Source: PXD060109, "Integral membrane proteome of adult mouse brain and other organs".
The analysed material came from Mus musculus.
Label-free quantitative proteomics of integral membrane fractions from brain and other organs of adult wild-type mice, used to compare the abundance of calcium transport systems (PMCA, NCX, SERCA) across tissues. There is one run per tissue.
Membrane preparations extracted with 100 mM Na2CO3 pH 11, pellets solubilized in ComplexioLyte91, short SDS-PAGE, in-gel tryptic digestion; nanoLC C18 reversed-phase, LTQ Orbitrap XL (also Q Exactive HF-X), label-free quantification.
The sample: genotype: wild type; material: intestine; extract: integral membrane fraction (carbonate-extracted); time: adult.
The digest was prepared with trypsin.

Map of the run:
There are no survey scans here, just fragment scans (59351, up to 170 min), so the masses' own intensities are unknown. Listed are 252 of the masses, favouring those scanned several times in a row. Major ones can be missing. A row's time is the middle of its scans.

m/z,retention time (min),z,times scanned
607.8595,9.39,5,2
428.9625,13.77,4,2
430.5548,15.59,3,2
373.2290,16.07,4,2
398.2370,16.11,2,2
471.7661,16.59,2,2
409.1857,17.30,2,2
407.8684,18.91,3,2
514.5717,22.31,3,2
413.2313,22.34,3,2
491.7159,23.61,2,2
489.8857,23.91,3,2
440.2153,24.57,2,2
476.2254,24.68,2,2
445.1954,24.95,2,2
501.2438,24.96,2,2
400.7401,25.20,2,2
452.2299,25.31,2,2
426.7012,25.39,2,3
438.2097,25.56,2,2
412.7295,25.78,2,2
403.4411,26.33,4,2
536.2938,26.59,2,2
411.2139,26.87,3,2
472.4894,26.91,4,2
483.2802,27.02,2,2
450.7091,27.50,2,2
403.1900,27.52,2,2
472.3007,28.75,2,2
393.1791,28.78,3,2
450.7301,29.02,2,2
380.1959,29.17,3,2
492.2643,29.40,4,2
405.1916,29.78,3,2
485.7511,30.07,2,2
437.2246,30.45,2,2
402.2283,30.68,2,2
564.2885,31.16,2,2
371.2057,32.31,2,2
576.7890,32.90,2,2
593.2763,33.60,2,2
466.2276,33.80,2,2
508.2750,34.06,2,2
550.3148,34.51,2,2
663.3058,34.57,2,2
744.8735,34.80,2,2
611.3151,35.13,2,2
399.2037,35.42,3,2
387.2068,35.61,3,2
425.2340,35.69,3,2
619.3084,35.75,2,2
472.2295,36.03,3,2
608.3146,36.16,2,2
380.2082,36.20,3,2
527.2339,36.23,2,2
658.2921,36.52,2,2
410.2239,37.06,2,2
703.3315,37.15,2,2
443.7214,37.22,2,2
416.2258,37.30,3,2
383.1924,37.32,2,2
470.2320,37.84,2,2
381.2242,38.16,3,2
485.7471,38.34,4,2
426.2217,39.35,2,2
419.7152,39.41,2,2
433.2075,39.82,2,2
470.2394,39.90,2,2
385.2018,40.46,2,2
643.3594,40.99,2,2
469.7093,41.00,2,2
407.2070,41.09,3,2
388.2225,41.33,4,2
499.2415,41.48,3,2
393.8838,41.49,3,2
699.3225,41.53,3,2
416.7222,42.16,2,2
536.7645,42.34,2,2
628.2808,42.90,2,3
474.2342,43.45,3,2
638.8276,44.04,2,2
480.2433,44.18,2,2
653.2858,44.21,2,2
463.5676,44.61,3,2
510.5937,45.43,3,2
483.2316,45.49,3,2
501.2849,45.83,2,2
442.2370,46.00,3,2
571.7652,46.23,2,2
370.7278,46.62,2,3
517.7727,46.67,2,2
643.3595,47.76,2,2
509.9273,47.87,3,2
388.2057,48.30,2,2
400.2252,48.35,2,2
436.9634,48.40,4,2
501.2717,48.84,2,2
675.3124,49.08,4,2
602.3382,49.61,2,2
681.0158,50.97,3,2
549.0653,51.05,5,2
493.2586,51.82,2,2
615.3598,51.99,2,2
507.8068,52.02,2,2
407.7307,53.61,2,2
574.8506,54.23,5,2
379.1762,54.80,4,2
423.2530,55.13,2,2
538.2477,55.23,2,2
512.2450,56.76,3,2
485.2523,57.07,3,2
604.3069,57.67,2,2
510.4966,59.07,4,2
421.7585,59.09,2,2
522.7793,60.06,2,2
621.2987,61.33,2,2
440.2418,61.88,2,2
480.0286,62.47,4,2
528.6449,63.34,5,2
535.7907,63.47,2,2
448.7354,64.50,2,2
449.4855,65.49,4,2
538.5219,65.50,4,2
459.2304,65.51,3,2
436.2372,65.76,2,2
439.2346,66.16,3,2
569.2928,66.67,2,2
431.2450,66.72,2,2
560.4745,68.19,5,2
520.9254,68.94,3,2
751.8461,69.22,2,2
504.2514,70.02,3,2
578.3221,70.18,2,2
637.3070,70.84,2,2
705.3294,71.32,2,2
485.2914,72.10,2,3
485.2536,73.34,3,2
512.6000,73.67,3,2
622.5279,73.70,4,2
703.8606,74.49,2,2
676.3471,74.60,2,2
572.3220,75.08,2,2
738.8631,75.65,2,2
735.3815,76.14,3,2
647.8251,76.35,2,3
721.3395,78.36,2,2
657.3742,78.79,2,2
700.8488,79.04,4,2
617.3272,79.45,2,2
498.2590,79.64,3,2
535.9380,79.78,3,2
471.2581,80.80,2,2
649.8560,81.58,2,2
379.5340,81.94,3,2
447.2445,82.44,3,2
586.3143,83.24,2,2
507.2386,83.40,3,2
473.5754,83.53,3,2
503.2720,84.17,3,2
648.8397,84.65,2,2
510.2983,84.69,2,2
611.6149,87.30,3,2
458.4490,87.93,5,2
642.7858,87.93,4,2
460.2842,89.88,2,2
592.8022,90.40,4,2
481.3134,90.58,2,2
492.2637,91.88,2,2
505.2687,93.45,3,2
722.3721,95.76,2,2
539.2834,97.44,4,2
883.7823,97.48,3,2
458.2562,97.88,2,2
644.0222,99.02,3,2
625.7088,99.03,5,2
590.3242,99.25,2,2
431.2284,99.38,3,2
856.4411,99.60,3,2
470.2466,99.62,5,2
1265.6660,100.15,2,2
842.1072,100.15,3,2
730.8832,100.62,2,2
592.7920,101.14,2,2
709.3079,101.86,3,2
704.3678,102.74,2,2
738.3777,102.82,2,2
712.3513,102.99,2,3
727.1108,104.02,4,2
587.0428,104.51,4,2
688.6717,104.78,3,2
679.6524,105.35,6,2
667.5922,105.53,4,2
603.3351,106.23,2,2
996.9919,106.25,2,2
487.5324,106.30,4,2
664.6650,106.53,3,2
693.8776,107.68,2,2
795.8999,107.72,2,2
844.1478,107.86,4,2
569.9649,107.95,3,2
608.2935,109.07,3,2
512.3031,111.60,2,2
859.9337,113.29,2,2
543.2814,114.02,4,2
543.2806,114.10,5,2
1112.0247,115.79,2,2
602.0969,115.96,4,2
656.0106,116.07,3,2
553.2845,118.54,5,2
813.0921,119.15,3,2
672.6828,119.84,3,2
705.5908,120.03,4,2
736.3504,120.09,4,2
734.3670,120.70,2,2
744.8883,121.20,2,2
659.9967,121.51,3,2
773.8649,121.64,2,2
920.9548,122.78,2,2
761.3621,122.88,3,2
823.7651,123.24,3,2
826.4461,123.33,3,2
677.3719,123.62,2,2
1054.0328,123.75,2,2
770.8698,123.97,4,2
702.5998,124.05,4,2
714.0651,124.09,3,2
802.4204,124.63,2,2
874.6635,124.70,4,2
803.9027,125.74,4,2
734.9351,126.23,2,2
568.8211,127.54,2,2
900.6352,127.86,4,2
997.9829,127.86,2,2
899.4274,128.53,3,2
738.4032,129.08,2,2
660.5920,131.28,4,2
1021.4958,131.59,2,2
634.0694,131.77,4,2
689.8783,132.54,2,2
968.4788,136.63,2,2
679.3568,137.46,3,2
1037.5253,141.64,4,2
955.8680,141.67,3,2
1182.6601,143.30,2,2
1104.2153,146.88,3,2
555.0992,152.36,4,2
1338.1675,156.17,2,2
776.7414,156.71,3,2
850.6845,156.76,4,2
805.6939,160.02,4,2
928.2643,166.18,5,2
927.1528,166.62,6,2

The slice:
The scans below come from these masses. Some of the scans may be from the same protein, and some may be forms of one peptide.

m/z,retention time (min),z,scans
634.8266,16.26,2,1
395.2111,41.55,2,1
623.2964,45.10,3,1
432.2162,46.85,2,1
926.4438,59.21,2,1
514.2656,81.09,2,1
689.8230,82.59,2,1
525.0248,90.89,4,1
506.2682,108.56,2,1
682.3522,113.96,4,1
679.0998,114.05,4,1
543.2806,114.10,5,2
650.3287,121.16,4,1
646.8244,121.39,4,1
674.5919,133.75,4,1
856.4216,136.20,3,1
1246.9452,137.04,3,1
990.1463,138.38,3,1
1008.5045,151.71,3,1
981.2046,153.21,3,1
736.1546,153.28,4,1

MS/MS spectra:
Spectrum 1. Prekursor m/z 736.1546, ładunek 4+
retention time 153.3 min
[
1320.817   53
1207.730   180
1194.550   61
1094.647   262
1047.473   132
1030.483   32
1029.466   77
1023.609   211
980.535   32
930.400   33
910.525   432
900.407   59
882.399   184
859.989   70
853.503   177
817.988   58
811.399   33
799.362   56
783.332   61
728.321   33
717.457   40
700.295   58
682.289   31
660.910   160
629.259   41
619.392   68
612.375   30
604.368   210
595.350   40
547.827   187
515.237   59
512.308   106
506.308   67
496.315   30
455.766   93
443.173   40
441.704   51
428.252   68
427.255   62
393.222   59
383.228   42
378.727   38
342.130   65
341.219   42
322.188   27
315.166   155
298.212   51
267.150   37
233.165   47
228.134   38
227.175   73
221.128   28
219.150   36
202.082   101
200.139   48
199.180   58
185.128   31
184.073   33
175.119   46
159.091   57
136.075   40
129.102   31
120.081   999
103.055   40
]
Top hit: VPEDTWATFFLSNLLLALGPHLLAFR
Confidence: 0.99
Peak identities: 175.119 y(1) | 322.188 y(2) | 393.222 y(3) | 506.308 y(4) | 619.392 y(5) | 378.727 y(6)++ | 853.503 y(7) | 427.255 y(7)++ | 910.525 y(8) | 455.766 y(8)++ | 1023.609 y(9) | 512.308 y(9)++ | 1094.647 y(10) | 547.827 y(10)++ | 1207.730 y(11) | 604.368 y(11)++ | 1320.817 y(12) | 660.910 y(12)++ | 717.457 y(13)++ | 817.988 y(15)++ | 728.321 b(6) | 799.362 b(7) | 900.407 b(8) | 1047.473 b(9) | 1194.550 b(10) | 882.399 b(8)-H2O | 1029.466 b(9)-H2O | 184.073 int(SN-H2O) | 185.128 int(LA) | 199.180 int(LL-CO) | 200.139 int(NL-CO) | 202.082 int(SN) | 227.175 int(LL) | 228.134 int(NL) | 298.212 int(LLA) | 315.166 int(LSN) | 341.219 int(NLL) | 342.130 int(PED) | 428.252 int(LSNL) | 443.173 int(PEDT) | 629.259 int(PEDTW) | 700.295 int(PEDTWA) | 120.081 imm(F) | 159.091 imm(W)

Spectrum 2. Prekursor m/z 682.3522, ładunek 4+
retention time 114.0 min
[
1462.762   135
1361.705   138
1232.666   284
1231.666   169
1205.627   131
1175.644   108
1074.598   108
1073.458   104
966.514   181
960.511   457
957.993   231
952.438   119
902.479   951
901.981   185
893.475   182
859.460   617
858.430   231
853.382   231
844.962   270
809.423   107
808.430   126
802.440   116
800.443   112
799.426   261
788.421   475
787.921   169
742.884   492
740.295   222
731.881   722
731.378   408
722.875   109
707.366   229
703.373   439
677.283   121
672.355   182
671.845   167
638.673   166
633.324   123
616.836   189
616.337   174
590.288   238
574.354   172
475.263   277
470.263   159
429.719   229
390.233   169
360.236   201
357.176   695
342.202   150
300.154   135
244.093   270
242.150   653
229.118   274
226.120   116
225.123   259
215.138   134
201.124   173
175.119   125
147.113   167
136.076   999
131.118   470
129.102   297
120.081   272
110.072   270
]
Top hit: C(+57.02)LWR(+14.02)PAFFLHAALPSSPQDQDKK
Confidence: 0.35
Could also be: something unlisted [0.65]
Peak identities: 147.113 y(1) | 390.233 y(3) | 633.324 y(5) | 858.430 y(7) | 429.719 y(7)++ | 1205.627 b(9) | 671.845 b(10)++ | 707.366 b(11)++ | 742.884 b(12)++ | 799.426 b(13)++ | 129.102 y(1)-H2O | 110.072 imm(H) | 120.081 imm(F)

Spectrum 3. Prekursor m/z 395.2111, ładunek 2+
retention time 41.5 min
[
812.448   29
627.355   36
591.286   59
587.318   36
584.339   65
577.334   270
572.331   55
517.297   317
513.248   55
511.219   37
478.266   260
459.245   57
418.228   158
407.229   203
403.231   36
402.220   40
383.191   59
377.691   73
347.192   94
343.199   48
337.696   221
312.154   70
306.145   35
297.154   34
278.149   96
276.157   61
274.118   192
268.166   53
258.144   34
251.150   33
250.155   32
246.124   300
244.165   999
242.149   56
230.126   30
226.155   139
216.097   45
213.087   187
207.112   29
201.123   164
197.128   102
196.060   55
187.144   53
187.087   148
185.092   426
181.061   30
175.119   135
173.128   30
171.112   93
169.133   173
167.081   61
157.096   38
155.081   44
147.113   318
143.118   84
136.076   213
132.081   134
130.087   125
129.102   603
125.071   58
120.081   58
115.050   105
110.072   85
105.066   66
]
Top hit: DPVAYPK
Confidence: 0.99
Peak identities: 147.113 y(1) | 244.165 y(2) | 407.229 y(3) | 478.266 y(4) | 577.334 y(5) | 337.696 y(6)++ | 213.087 b(2) | 312.154 b(3) | 383.191 b(4) | 129.102 y(1)-H2O | 130.087 y(1)-NH3 | 226.155 y(2)-H2O | 185.092 a(2) | 143.118 int(VA-CO) | 169.133 int(PV-CO) | 171.112 int(VA) | 197.128 int(PV) | 268.166 int(PVA) | 136.076 imm(Y)

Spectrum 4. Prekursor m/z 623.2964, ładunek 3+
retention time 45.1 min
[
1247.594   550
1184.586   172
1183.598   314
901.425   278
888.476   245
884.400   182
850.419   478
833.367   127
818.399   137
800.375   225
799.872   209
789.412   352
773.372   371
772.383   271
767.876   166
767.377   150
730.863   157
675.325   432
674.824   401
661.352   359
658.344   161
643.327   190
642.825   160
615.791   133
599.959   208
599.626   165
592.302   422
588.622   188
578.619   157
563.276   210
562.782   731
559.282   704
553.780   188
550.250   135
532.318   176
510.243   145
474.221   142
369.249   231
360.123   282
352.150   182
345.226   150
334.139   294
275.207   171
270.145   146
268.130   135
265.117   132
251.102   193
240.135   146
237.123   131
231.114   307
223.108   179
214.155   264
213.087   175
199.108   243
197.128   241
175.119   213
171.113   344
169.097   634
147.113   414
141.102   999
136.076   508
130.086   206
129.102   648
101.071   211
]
Top hit: APTSYTPDM(+15.99)VQEEQKK
Confidence: 0.99
Peak identities: 147.113 y(1) | 275.207 y(2) | 661.352 y(5) | 789.412 y(6) | 888.476 y(7) | 1247.594 y(10) | 674.824 y(11)++ | 799.872 y(13)++ | 169.097 b(2) | 270.145 b(3) | 833.367 b(8) | 129.102 y(1)-H2O | 130.086 y(1)-NH3 | 772.383 y(6)-NH3 | 1183.598 y(10)-CH4SO | 615.791 y(10)-NH3++ | 642.825 y(11)-CH4SO++ | 767.876 y(13)-CH4SO++ | 141.102 a(2) | 334.139 int(TSY-H2O) | 352.150 int(TSY) | 360.123 int(PDM(+15.99)) | 550.250 int(PTSYT) | 101.071 imm(Q) | 136.076 imm(Y) | 643.327 y(11)-CH4SO++ isotope | 675.325 y(11)++ isotope | 800.375 y(13)++ isotope

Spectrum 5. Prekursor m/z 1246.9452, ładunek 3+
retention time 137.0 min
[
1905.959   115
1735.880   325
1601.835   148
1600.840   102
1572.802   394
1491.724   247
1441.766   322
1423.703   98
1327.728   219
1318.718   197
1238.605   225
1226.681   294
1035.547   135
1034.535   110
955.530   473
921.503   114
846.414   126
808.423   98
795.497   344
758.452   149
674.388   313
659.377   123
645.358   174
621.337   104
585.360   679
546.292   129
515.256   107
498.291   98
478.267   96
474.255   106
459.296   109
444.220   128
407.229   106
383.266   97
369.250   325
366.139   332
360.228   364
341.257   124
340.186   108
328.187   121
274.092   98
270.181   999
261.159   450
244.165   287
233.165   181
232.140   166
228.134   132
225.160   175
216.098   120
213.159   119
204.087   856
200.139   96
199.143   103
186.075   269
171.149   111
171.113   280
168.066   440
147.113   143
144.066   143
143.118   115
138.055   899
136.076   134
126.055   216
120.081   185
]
Against scan 3, the neutral mass is about 2949.41 Da heavier. The peaks in common include scan 3's y(1), y(2), y(3) and y(4).
Top hit: GLVVLDC(+57.02)PTDAC(+57.02)FIYIYQYEPYLRDPVAYPK
Confidence: 0.90
Peak identities: 147.113 y(1) | 244.165 y(2) | 407.229 y(3) | 478.267 y(4) | 674.388 y(6) | 1318.718 y(11) | 1491.724 y(24)++ | 171.113 b(2) | 270.181 b(3) | 369.250 b(4) | 143.118 a(2) | 341.257 a(4) | 328.187 int(VLD) | 120.081 imm(F) | 136.076 imm(Y)

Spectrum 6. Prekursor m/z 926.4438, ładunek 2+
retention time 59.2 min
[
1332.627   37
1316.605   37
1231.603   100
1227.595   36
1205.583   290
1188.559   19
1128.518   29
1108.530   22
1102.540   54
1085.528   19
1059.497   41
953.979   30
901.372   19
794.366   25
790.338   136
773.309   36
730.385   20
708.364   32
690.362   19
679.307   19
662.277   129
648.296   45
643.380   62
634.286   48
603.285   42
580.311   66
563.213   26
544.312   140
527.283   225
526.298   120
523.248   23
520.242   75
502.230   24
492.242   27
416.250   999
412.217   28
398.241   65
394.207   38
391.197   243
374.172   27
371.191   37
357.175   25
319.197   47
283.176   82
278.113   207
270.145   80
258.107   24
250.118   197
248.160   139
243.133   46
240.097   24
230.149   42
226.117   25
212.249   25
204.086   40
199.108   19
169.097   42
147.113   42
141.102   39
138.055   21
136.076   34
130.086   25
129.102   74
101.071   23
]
Relative to scan 4, the neutral mass is about 15.99 Da lighter. Recurring here: scan 4's b(2), b(3) and y(1). Moved by the same mass: that scan's y(10) to 1231.603.
Top hit: APTSYTPDMVQEEQKK
Confidence: 0.90
Peak identities: 147.113 y(1) | 1231.603 y(10) | 1332.627 y(11) | 169.097 b(2) | 270.145 b(3) | 357.175 b(4) | 520.242 b(5) | 129.102 y(1)-H2O | 130.086 y(1)-NH3 | 502.230 b(5)-H2O | 603.285 b(6)-H2O | 141.102 a(2) | 492.242 a(5) | 101.071 imm(Q) | 136.076 imm(Y)

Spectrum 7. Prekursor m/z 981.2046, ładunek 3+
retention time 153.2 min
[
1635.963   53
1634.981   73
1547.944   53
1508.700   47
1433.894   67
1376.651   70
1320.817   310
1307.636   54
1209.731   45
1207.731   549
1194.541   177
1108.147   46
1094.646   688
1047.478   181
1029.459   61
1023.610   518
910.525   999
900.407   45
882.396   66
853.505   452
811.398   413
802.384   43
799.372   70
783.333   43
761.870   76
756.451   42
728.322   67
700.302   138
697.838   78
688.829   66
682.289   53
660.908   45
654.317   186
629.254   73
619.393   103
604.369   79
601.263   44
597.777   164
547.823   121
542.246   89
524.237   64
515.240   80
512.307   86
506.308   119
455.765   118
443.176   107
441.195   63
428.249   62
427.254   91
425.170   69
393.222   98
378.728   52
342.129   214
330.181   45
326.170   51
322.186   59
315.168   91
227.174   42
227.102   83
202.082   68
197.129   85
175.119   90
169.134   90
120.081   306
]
The same neutral mass as scan 1, at another charge and at about the same time. Shared peaks include that scan's y(9), y(9)++, y(10), y(10)++, y(11), y(11)++, y(12) and y(12)++.
Top hit: VPEDTWATFFLSNLLLALGPHLLAFR
Confidence: 0.60
Could also be: PVEDTWATFFLSNLLLALGPHLLAFR [0.35]
The peaks leave doubt about the order of one residue pair.
Peak identities (first sequence): 175.119 y(1) | 322.186 y(2) | 393.222 y(3) | 506.308 y(4) | 619.393 y(5) | 756.451 y(6) | 378.728 y(6)++ | 853.505 y(7) | 427.254 y(7)++ | 910.525 y(8) | 455.765 y(8)++ | 1023.610 y(9) | 512.307 y(9)++ | 1094.646 y(10) | 547.823 y(10)++ | 1207.731 y(11) | 604.369 y(11)++ | 1320.817 y(12) | 660.908 y(12)++ | 1433.894 y(13) | 1547.944 y(14) | 1634.981 y(15) | 197.129 b(2) | 326.170 b(3) | 441.195 b(4) | 542.246 b(5) | 728.322 b(6) | 799.372 b(7) | 900.407 b(8) | 1047.478 b(9) | 1194.541 b(10) | 1307.636 b(11) | 1508.700 b(13) | 524.237 b(5)-H2O | 882.396 b(8)-H2O | 1029.459 b(9)-H2O | 1376.651 b(12)-H2O | 169.134 a(2) | 202.082 int(SN) | 227.102 int(PE) | 227.174 int(LL) | 315.168 int(LSN) | 342.129 int(PED) | 428.249 int(LSNL) | 443.176 int(PEDT) | 629.254 int(PEDTW) | 120.081 imm(F)

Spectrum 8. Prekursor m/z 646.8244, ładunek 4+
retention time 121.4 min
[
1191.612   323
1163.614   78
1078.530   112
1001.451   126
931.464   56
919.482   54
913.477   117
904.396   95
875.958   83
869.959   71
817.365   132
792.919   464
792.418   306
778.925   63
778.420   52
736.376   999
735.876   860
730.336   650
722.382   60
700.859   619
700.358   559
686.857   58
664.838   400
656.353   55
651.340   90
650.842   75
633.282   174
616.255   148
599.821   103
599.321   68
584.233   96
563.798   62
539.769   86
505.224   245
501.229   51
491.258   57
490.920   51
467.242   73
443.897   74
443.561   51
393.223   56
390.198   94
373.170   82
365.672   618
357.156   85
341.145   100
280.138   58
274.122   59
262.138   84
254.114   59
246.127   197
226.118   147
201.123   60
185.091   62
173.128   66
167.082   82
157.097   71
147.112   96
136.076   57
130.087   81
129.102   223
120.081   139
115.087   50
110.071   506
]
Top hit: C(+57.02)LWRPAFFLHAALPSSPQDQDK
Confidence: 0.99
Peak identities: 147.112 y(1) | 262.138 y(2) | 390.198 y(3) | 505.224 y(4) | 633.282 y(5) | 730.336 y(6) | 365.672 y(6)++ | 817.365 y(7) | 904.396 y(8) | 1001.451 y(9) | 501.229 y(9)++ | 274.122 b(2) | 931.464 b(7) | 1078.530 b(8) | 539.769 b(8)++ | 1191.612 b(9) | 664.838 b(10)++ | 443.561 b(10)+++ | 700.358 b(11)++ | 467.242 b(11)+++ | 735.876 b(12)++ | 490.920 b(12)+++ | 792.418 b(13)++ | 651.340 b(17)+++ | 129.102 y(1)-H2O | 130.087 y(1)-NH3 | 373.170 y(3)-NH3 | 616.255 y(5)-NH3 | 357.156 y(6)-NH3++ | 246.127 a(2) | 1163.614 a(9) | 157.097 int(PS-CO) | 167.082 int(PS-H2O) | 185.091 int(PS) | 226.118 int(PQ) | 280.138 int(HAA) | 341.145 int(PQD) | 393.223 int(LHAA) | 584.233 int(PQDQD) | 110.071 imm(H) | 120.081 imm(F) | 443.897 b(10)+++ isotope | 491.258 b(12)+++ isotope | 700.859 b(11)++ isotope | 736.376 b(12)++ isotope | 792.919 b(13)++ isotope

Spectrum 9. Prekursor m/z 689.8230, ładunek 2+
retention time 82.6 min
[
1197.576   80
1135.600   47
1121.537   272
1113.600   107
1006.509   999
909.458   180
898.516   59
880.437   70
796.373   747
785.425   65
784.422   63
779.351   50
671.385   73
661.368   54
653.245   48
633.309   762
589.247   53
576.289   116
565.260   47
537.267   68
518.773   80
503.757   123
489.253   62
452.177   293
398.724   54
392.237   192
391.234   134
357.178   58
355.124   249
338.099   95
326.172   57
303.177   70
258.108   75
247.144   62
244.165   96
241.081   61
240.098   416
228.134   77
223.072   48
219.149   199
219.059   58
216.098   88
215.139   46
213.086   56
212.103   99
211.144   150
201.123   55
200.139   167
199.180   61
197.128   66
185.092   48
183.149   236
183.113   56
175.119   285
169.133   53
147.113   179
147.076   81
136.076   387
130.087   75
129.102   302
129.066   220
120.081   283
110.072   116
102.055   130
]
Top hit: EQDPLYGSWQR
Confidence: 0.99
Peak identities: 175.119 y(1) | 303.177 y(2) | 489.253 y(3) | 576.289 y(4) | 633.309 y(5) | 796.373 y(6) | 909.458 y(7) | 1006.509 y(8) | 503.757 y(8)++ | 1121.537 y(9) | 258.108 b(2) | 779.351 y(6)-NH3 | 240.098 b(2)-H2O | 241.081 b(2)-NH3 | 355.124 b(3)-H2O | 452.177 b(4)-H2O | 565.260 b(5)-H2O | 102.055 a(1) | 183.149 int(PL-CO) | 185.092 int(DP-CO) | 211.144 int(PL) | 213.086 int(DP) | 326.172 int(DPL) | 136.076 imm(Y)

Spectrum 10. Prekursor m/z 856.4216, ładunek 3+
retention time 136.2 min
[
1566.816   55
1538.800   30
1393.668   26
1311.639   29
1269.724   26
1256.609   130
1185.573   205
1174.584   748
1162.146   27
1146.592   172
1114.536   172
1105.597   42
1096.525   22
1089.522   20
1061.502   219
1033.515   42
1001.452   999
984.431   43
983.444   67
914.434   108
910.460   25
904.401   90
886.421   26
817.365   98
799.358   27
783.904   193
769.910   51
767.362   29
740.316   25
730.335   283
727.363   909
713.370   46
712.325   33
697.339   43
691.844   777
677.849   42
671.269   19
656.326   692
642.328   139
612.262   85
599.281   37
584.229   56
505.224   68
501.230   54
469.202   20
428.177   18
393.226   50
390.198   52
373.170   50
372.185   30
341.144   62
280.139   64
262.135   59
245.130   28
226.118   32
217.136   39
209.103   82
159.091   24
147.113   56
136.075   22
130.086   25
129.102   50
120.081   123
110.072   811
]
Relative to scan 8, the neutral mass is about 17.03 Da lighter. Recurring here: scan 8's y(1), y(3), y(4), y(6), y(7), y(8), y(9) and y(9)++. Shifted by that mass, divided by the ion's charge: that scan's b(7) to 914.434, b(8) to 1061.502, b(9) to 1174.584, b(10)++ to 656.326, b(11)++ to 691.844.
Top hit: C(+39.99)LWRPAFFLHAALPSSPQDQDK
Confidence: 0.70
Could also be: something unlisted [0.30]
Peak identities: 147.113 y(1) | 390.198 y(3) | 505.224 y(4) | 730.335 y(6) | 817.365 y(7) | 904.401 y(8) | 1001.452 y(9) | 501.230 y(9)++ | 1114.536 y(10) | 1185.573 y(11) | 1256.609 y(12) | 1393.668 y(13) | 697.339 y(13)++ | 599.281 b(4) | 767.362 b(6) | 914.434 b(7) | 1061.502 b(8) | 1174.584 b(9) | 1311.639 b(10) | 656.326 b(10)++ | 691.844 b(11)++ | 727.363 b(12)++ | 783.904 b(13)++ | 1089.522 b(19)++ | 129.102 y(1)-H2O | 130.086 y(1)-NH3 | 372.185 y(3)-H2O | 373.170 y(3)-NH3 | 712.325 y(6)-H2O | 799.358 y(7)-H2O | 983.444 y(9)-H2O | 984.431 y(9)-NH3 | 1096.525 y(10)-H2O | 910.460 b(16)-H2O++ | 1146.592 a(9) | 209.103 int(HA) | 226.118 int(PQ) | 280.139 int(HAA) | 341.144 int(PQD) | 393.226 int(LHAA) | 428.177 int(SPQD) | 469.202 int(PQDQ) | 584.229 int(PQDQD) | 612.262 int(PSSPQD) | 110.072 imm(H) | 120.081 imm(F) | 159.091 imm(W)

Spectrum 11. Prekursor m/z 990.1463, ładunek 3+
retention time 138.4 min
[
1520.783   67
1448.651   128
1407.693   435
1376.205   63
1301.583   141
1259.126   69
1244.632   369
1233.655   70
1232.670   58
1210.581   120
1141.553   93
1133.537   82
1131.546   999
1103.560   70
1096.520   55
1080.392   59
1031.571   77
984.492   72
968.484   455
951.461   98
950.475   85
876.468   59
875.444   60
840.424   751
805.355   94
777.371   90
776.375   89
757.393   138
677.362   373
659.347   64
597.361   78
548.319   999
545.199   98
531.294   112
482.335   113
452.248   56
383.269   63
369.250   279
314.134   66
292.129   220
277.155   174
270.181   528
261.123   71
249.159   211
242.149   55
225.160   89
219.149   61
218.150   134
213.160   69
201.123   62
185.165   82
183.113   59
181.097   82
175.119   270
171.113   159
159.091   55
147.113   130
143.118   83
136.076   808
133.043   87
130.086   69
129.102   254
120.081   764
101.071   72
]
Against scan 5, this peptide measures about 770.40 Da lighter. Recurring here: that scan's b(2), b(3) and b(4). Moved by the same mass: scan 5's y(11) to 548.319 (y(4) here).
Top hit: GLVVLDC(+57.02)PTDAC(+57.02)FIYIYQYEPYLR
Confidence: 0.99
Peak identities: 175.119 y(1) | 548.319 y(4) | 677.362 y(5) | 840.424 y(6) | 968.484 y(7) | 1131.546 y(8) | 1244.632 y(9) | 1407.693 y(10) | 1520.783 y(11) | 171.113 b(2) | 270.181 b(3) | 369.250 b(4) | 482.335 b(5) | 597.361 b(6) | 757.393 b(7) | 1141.553 b(11) | 1301.583 b(12) | 1448.651 b(13) | 531.294 y(4)-NH3 | 659.347 y(5)-H2O | 950.475 y(7)-H2O | 951.461 y(7)-NH3 | 143.118 a(2) | 185.165 int(LV-CO) | 213.160 int(LV) | 249.159 int(IY-CO) | 261.123 int(PY) | 277.155 int(IY) | 292.129 int(YQ) | 314.134 int(PTD) | 545.199 int(PTDAC(+57.02)) | 101.071 imm(Q) | 120.081 imm(F) | 133.043 imm(C(cam)) | 136.076 imm(Y)

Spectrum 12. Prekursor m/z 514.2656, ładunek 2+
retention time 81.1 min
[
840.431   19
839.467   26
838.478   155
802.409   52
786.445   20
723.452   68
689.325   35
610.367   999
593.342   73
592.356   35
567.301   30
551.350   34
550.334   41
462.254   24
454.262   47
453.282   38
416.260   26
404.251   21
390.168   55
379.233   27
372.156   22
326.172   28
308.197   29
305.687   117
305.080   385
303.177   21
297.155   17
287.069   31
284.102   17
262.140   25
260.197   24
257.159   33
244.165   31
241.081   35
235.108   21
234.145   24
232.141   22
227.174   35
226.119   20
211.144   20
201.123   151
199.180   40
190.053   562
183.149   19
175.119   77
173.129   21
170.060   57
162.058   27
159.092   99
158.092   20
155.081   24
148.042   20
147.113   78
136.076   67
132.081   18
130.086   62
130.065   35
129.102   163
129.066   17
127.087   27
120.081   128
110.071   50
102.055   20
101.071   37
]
Top hit: (+42.01)-M(+15.99)DIPPLAGR
Confidence: 0.99
Peak identities: 175.119 y(1) | 232.141 y(2) | 303.177 y(3) | 416.260 y(4) | 257.159 y(5)++ | 610.367 y(6) | 305.687 y(6)++ | 723.452 y(7) | 838.478 y(8) | 190.053 b(1) | 305.080 b(2) | 158.092 y(1)-NH3 | 593.342 y(6)-NH3 | 241.081 b(2)-CH4SO | 287.069 b(2)-H2O | 162.058 a(1) | 390.168 a(3) | 101.071 int(AG-CO) | 129.066 int(AG) | 183.149 int(IP-CO) | 211.144 int(IP) | 308.197 int(IPP) | 326.172 int(DIP) | 379.233 int(PPLA)

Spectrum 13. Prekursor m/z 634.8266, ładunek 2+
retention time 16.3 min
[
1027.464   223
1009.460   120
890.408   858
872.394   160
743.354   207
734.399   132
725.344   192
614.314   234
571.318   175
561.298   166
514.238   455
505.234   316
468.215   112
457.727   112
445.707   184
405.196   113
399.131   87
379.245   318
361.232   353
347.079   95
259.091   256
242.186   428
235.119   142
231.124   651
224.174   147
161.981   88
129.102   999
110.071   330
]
Top hit: LKHPAETSKEE
Confidence: 0.90
Peak identities: 405.196 y(3) | 890.408 y(8) | 445.707 y(8)++ | 1027.464 y(9) | 514.238 y(9)++ | 242.186 b(2) | 379.245 b(3) | 561.298 b(10)++ | 259.091 y(2)-H2O | 872.394 y(8)-H2O | 1009.460 y(9)-H2O | 505.234 y(9)-H2O++ | 224.174 b(2)-H2O | 361.232 b(3)-H2O | 235.119 int(HP) | 614.314 int(PAETSK) | 110.071 imm(H)

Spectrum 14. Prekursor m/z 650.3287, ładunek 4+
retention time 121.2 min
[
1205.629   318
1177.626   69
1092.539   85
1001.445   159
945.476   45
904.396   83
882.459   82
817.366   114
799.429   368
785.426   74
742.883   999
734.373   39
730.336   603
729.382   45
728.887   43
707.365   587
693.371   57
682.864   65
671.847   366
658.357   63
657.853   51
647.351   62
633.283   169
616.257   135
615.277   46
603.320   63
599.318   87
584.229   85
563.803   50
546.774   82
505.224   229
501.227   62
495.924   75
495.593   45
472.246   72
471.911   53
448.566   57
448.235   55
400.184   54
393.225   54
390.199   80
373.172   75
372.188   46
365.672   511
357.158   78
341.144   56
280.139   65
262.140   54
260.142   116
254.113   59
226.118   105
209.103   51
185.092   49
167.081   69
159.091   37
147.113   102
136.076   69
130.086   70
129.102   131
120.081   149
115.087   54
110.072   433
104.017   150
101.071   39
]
Against scan 8, the neutral mass is about 14.02 Da heavier. Shared peaks include scan 8's y(4), y(5), y(6), y(6)++, y(7), y(8), y(9) and y(9)++. Shifted by that mass, divided by the ion's charge: that scan's b(7) to 945.476, b(8) to 1092.539, b(8)++ to 546.774, b(9) to 1205.629, b(10)++ to 671.847.
Top hit: C(+71.04)LWRPAFFLHAALPSSPQDQDK
Confidence: 0.60
Could also be: something unlisted [0.40]
Peak identities: 147.113 y(1) | 262.140 y(2) | 390.199 y(3) | 505.224 y(4) | 633.283 y(5) | 730.336 y(6) | 365.672 y(6)++ | 817.366 y(7) | 904.396 y(8) | 1001.445 y(9) | 501.227 y(9)++ | 945.476 b(7) | 1092.539 b(8) | 546.774 b(8)++ | 1205.629 b(9) | 603.320 b(9)++ | 671.847 b(10)++ | 448.235 b(10)+++ | 707.365 b(11)++ | 471.911 b(11)+++ | 742.883 b(12)++ | 495.593 b(12)+++ | 799.429 b(13)++ | 129.102 y(1)-H2O | 130.086 y(1)-NH3 | 372.188 y(3)-H2O | 373.172 y(3)-NH3 | 615.277 y(5)-H2O | 616.257 y(5)-NH3 | 357.158 y(6)-NH3++ | 400.184 y(7)-H2O++ | 734.373 b(12)-NH3++ | 882.459 b(15)-H2O++ | 260.142 a(2) | 1177.626 a(9) | 167.081 int(PS-H2O) | 185.092 int(PS) | 209.103 int(HA) | 226.118 int(PQ) | 280.139 int(HAA) | 341.144 int(PQD) | 393.225 int(LHAA) | 584.229 int(PQDQD) | 101.071 imm(Q) | 110.072 imm(H) | 120.081 imm(F) | 159.091 imm(W) | 448.566 b(10)+++ isotope | 472.246 b(11)+++ isotope | 495.924 b(12)+++ isotope

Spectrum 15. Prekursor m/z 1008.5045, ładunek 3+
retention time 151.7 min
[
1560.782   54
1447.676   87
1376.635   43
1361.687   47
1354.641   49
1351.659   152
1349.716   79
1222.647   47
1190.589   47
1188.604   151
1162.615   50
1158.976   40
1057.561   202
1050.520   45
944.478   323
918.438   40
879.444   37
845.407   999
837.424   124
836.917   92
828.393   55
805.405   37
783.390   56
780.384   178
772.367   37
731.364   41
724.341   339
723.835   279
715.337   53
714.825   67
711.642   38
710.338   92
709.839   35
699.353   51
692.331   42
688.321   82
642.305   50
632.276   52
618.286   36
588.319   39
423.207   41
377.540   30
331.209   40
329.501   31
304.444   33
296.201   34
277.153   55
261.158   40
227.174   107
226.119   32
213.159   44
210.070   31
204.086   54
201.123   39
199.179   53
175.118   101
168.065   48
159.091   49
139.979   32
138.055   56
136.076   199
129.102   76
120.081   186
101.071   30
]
Top hit: YSSEM(+15.99)RPTFFLAILYMLVPC(+57.02)WAGVR
Confidence: 0.90
Peak identities: 175.118 y(1) | 331.209 y(3) | 588.319 y(5) | 845.407 y(7) | 423.207 y(7)++ | 944.478 y(8) | 1057.561 y(9) | 1188.604 y(10) | 1351.659 y(11) | 688.321 b(11)++ | 723.835 b(12)++ | 780.384 b(13)++ | 836.917 b(14)++ | 918.438 b(15)++ | 828.393 y(7)-NH3 | 1560.782 y(13)-NH3 | 714.825 b(12)-H2O++ | 715.337 b(12)-NH3++ | 199.179 int(IL-CO) | 213.159 int(LV) | 227.174 int(IL) | 261.158 int(FL) | 277.153 int(LY) | 120.081 imm(F) | 136.076 imm(Y) | 159.091 imm(W) | 724.341 b(12)++ isotope | 837.424 b(14)++ isotope

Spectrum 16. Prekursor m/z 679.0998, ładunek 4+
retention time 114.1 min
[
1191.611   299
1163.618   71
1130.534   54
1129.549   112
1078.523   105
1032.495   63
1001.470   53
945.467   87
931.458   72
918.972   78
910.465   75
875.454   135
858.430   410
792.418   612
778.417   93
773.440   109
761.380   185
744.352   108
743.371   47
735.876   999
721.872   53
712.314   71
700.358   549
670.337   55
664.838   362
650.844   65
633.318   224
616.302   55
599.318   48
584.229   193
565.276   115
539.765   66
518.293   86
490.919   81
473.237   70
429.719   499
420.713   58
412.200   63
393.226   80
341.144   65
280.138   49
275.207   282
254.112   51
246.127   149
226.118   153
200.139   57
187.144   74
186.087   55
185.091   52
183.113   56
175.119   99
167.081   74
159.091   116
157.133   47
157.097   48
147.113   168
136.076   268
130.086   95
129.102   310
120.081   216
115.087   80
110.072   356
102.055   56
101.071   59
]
Top hit: C(+57.02)LWRPAFFLHAALPSSPQDQDKK selected as M+1
Confidence: 0.99
Peak identities: 147.113 y(1) | 275.207 y(2) | 518.293 y(4) | 633.318 y(5) | 761.380 y(6) | 858.430 y(7) | 429.719 y(7)++ | 945.467 y(8) | 473.237 y(8)++ | 1032.495 y(9) | 1129.549 y(10) | 565.276 y(10)++ | 616.302 b(4) | 931.458 b(7) | 1078.523 b(8) | 539.765 b(8)++ | 1191.611 b(9) | 664.838 b(10)++ | 700.358 b(11)++ | 735.876 b(12)++ | 490.919 b(12)+++ | 792.418 b(13)++ | 129.102 y(1)-H2O | 130.086 y(1)-NH3 | 743.371 y(6)-H2O | 744.352 y(6)-NH3 | 420.713 y(7)-H2O++ | 875.454 b(15)-H2O++ | 918.972 b(16)-H2O++ | 246.127 a(2) | 1163.618 a(9) | 157.097 int(PS-CO) | 167.081 int(PS-H2O) | 185.091 int(PS) | 226.118 int(PQ) | 280.138 int(HAA) | 341.144 int(PQD) | 393.226 int(LHAA) | 584.229 int(PQDQD) | 101.071 imm(Q) | 110.072 imm(H) | 120.081 imm(F) | 159.091 imm(W)

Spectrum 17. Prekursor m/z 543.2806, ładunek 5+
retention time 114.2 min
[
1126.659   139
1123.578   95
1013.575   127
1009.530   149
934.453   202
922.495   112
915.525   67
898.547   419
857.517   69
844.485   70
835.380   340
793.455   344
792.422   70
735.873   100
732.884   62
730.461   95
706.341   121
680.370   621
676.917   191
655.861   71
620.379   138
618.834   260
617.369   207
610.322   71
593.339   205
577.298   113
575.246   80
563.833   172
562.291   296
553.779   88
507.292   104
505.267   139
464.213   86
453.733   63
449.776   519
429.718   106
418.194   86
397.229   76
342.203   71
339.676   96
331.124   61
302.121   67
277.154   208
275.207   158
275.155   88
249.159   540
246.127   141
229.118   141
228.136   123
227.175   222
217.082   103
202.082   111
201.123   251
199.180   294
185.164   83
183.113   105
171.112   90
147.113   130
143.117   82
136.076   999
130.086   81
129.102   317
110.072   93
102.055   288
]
Against scan 8, the neutral mass is about 128.10 Da heavier. Shared peaks include scan 8's b(12)++, b(13)++ and y(1). Shifted by that mass, divided by the ion's charge: that scan's y(6)++ to 429.718 (y(7)++ here).
Top hit: C(+57.02)LWRPAFFLHAALPSSPQDQDKK
Confidence: 0.60
Could also be: something unlisted [0.40]
Peak identities: 147.113 y(1) | 275.207 y(2) | 429.718 y(7)++ | 735.873 b(12)++ | 792.422 b(13)++ | 129.102 y(1)-H2O | 130.086 y(1)-NH3 | 246.127 a(2) | 110.072 imm(H)
Probable co-eluting peptide: YGKDLEEVLNSELSGNFKK, 4+, precursor 543.28. Ions: 464.213 b(4) | 577.298 b(5) | 593.339 y(5) | 680.370 y(6) | 706.341 b(6) | 793.455 y(7) | 835.380 b(7) | 922.495 y(8) | 934.453 b(8) | 1009.530 y(9) | 1123.578 y(10)

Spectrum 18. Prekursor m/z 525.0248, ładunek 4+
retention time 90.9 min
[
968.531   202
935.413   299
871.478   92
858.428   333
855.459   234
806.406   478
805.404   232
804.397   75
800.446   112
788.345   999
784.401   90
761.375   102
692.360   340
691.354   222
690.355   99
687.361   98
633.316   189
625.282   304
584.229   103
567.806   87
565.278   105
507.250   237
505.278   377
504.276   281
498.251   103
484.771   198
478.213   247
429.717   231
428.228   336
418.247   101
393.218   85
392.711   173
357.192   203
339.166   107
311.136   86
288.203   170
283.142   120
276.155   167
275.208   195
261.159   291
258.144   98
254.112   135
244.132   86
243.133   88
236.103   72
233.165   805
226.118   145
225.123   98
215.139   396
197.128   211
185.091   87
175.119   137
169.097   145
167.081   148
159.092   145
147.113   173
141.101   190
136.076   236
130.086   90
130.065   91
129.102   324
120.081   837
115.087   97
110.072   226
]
Top hit: PAFFLHAALPSSPQDQDKK
Confidence: 0.99
Peak identities: 147.113 y(1) | 275.208 y(2) | 633.316 y(5) | 761.375 y(6) | 858.428 y(7) | 429.717 y(7)++ | 565.278 y(10)++ | 169.097 b(2) | 357.192 b(6)++ | 784.401 b(7) | 392.711 b(7)++ | 855.459 b(8) | 428.228 b(8)++ | 968.531 b(9) | 484.771 b(9)++ | 129.102 y(1)-H2O | 130.086 y(1)-NH3 | 567.806 b(11)-H2O++ | 141.101 a(2) | 584.229 int(PQDQD) | 110.072 imm(H) | 120.081 imm(F)

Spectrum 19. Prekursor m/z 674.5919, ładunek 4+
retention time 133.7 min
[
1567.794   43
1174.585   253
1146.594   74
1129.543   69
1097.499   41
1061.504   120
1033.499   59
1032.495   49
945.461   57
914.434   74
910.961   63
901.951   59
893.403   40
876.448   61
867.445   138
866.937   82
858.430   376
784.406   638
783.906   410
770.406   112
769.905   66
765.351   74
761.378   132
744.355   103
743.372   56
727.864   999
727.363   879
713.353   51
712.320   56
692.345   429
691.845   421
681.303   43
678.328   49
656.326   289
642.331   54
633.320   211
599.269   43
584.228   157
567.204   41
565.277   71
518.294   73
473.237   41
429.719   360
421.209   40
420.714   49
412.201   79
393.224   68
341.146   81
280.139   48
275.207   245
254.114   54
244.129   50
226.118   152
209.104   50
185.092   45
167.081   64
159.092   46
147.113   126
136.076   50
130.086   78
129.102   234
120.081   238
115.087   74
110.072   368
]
Against scan 18, this peptide measures about 598.27 Da heavier. The peaks in common include scan 18's y(1), y(2), y(5), y(6), y(7), y(7)++ and y(10)++. Shifted by that mass, divided by the ion's charge: scan 18's b(6)++ to 656.326 (b(10)++ here), b(7)++ to 691.845 (b(11)++ here), b(8)++ to 727.363 (b(12)++ here), b(9)++ to 783.906 (b(13)++ here).
Top hit: C(+39.99)LWRPAFFLHAALPSSPQDQDKK
Confidence: 0.70
Could also be: something unlisted [0.30]
Peak identities: 147.113 y(1) | 275.207 y(2) | 518.294 y(4) | 633.320 y(5) | 761.378 y(6) | 858.430 y(7) | 429.719 y(7)++ | 945.461 y(8) | 473.237 y(8)++ | 1032.495 y(9) | 1129.543 y(10) | 565.277 y(10)++ | 599.269 b(4) | 914.434 b(7) | 1061.504 b(8) | 1174.585 b(9) | 656.326 b(10)++ | 691.845 b(11)++ | 727.363 b(12)++ | 783.906 b(13)++ | 129.102 y(1)-H2O | 130.086 y(1)-NH3 | 743.372 y(6)-H2O | 744.355 y(6)-NH3 | 420.714 y(7)-H2O++ | 421.209 y(7)-NH3++ | 866.937 b(15)-H2O++ | 1146.594 a(9) | 167.081 int(PS-H2O) | 185.092 int(PS) | 209.104 int(HA) | 226.118 int(PQ) | 244.129 int(DK) | 280.139 int(HAA) | 341.146 int(PQD) | 393.224 int(LHAA) | 584.228 int(PQDQD) | 110.072 imm(H) | 120.081 imm(F) | 159.092 imm(W) | 692.345 b(11)++ isotope | 727.864 b(12)++ isotope | 784.406 b(13)++ isotope | 867.445 b(15)-H2O++ isotope | 1033.499 y(9) isotope

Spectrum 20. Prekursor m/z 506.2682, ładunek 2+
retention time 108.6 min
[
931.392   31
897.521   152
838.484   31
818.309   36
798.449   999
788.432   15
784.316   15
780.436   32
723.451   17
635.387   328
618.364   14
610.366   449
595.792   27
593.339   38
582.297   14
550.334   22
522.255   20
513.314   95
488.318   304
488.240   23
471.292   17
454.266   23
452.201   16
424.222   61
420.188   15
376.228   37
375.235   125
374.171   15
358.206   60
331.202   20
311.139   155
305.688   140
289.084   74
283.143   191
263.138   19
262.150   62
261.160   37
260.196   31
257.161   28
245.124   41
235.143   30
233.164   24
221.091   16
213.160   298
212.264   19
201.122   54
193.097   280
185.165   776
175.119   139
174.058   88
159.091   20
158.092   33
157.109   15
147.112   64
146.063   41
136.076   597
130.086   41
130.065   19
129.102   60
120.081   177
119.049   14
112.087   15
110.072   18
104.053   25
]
Against scan 12, the neutral mass is about 15.99 Da lighter. Shared peaks include scan 12's y(1), y(5)++, y(6), y(6)++, y(7) and y(8). Shifted by that mass: that scan's b(1) to 174.058, b(2) to 289.084.
Top hit: (+42.01)-MDIPPLAGR
Confidence: 0.99
Peak identities: 175.119 y(1) | 513.314 y(5) | 257.161 y(5)++ | 610.366 y(6) | 305.688 y(6)++ | 723.451 y(7) | 838.484 y(8) | 174.058 b(1) | 289.084 b(2) | 157.109 y(1)-H2O | 158.092 y(1)-NH3 | 593.339 y(6)-NH3 | 146.063 a(1) | 374.171 a(3) | 104.053 imm(M) | 112.087 imm(R-NH3)
Probable co-eluting peptide: IVYFILSR, 2+, precursor 505.81. Ions: 213.160 b(2) | 262.150 y(2) | 375.235 y(3) | 488.318 y(4) | 635.387 y(5) | 798.449 y(6) | 897.521 y(7)

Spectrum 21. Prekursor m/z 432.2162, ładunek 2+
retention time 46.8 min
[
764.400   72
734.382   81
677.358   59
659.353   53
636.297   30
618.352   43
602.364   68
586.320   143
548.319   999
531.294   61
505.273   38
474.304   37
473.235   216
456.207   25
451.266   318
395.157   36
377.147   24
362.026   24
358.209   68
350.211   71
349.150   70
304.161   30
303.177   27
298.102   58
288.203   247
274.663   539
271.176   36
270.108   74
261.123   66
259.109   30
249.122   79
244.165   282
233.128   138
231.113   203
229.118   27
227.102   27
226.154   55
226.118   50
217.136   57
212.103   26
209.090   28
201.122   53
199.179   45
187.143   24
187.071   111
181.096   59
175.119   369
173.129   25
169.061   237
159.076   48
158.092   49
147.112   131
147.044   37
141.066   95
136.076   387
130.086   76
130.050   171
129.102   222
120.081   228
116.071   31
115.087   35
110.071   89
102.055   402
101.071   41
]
Top hit: EGEPYLR
Confidence: 0.99
Peak identities: 175.119 y(1) | 288.203 y(2) | 451.266 y(3) | 548.319 y(4) | 274.663 y(4)++ | 677.358 y(5) | 734.382 y(6) | 187.071 b(2) | 158.092 y(1)-NH3 | 271.176 y(2)-NH3 | 531.294 y(4)-NH3 | 659.353 y(5)-H2O | 169.061 b(2)-H2O | 298.102 b(3)-H2O | 395.157 b(4)-H2O | 102.055 a(1) | 159.076 a(2) | 209.090 int(EP-H2O) | 227.102 int(EP) | 233.128 int(PY-CO) | 261.123 int(PY) | 136.076 imm(Y)

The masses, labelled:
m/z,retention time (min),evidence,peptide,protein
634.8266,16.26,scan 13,LKHPAETSKEE,Mfsd10
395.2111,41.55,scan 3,DPVAYPK,Tm6sf2
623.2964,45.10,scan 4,APTSYTPDM(+15.99)VQEEQKK,Tm6sf2
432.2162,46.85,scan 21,EGEPYLR,Tm6sf2
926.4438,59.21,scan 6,APTSYTPDMVQEEQKK,Tm6sf2
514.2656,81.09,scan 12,(+42.01)-M(+15.99)DIPPLAGR,Tm6sf2
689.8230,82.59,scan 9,EQDPLYGSWQR,Mfsd10
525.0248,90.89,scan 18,PAFFLHAALPSSPQDQDKK,Tm6sf2
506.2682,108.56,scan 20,(+42.01)-MDIPPLAGR,Tm6sf2
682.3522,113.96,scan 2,C(+57.02)LWR(+14.02)PAFFLHAALPSSPQDQDKK (only a guess),"Tm6sf2, if the peptide is right"
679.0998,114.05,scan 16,C(+57.02)LWRPAFFLHAALPSSPQDQDKK selected as M+1,Tm6sf2
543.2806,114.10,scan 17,C(+57.02)LWRPAFFLHAALPSSPQDQDKK (uncertain),"Tm6sf2, if the peptide is right"
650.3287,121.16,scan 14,C(+71.04)LWRPAFFLHAALPSSPQDQDK (uncertain),"Tm6sf2, if the peptide is right"
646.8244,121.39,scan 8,C(+57.02)LWRPAFFLHAALPSSPQDQDK,Tm6sf2
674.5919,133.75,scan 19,C(+39.99)LWRPAFFLHAALPSSPQDQDKK (uncertain),"Tm6sf2, if the peptide is right"
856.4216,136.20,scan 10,C(+39.99)LWRPAFFLHAALPSSPQDQDK (uncertain),"Tm6sf2, if the peptide is right"
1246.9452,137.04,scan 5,GLVVLDC(+57.02)PTDAC(+57.02)FIYIYQYEPYLRDPVAYPK,Tm6sf2
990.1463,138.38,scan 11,GLVVLDC(+57.02)PTDAC(+57.02)FIYIYQYEPYLR,Tm6sf2
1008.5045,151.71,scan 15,YSSEM(+15.99)RPTFFLAILYMLVPC(+57.02)WAGVR,Tm6sf2
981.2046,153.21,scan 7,VPEDTWATFFLSNLLLALGPHLLAFR (uncertain),"Tm6sf2, if the peptide is right"
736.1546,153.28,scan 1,VPEDTWATFFLSNLLLALGPHLLAFR,Tm6sf2

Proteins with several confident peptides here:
- Scans 1, 3, 4, 5, 6, 8, 11, 12, 15, 16, 18, 20 and 21: 11 peptides of Transmembrane 6 superfamily member 2 (Tm6sf2, Q8R1J1). These scans cover residues 1-9, 99-105, 164-188, 195-210, 236-266 and 328-376 of its 378 residues. Scans 2, 7, 10, 14, 17 and 19 may belong here too.
- Scans 9 and 13: 2 peptides of Major facilitator superfamily domain-containing protein 10 (Mfsd10, Q9D2V8). These scans cover residues 57-67 and 446-456 of its 456 residues.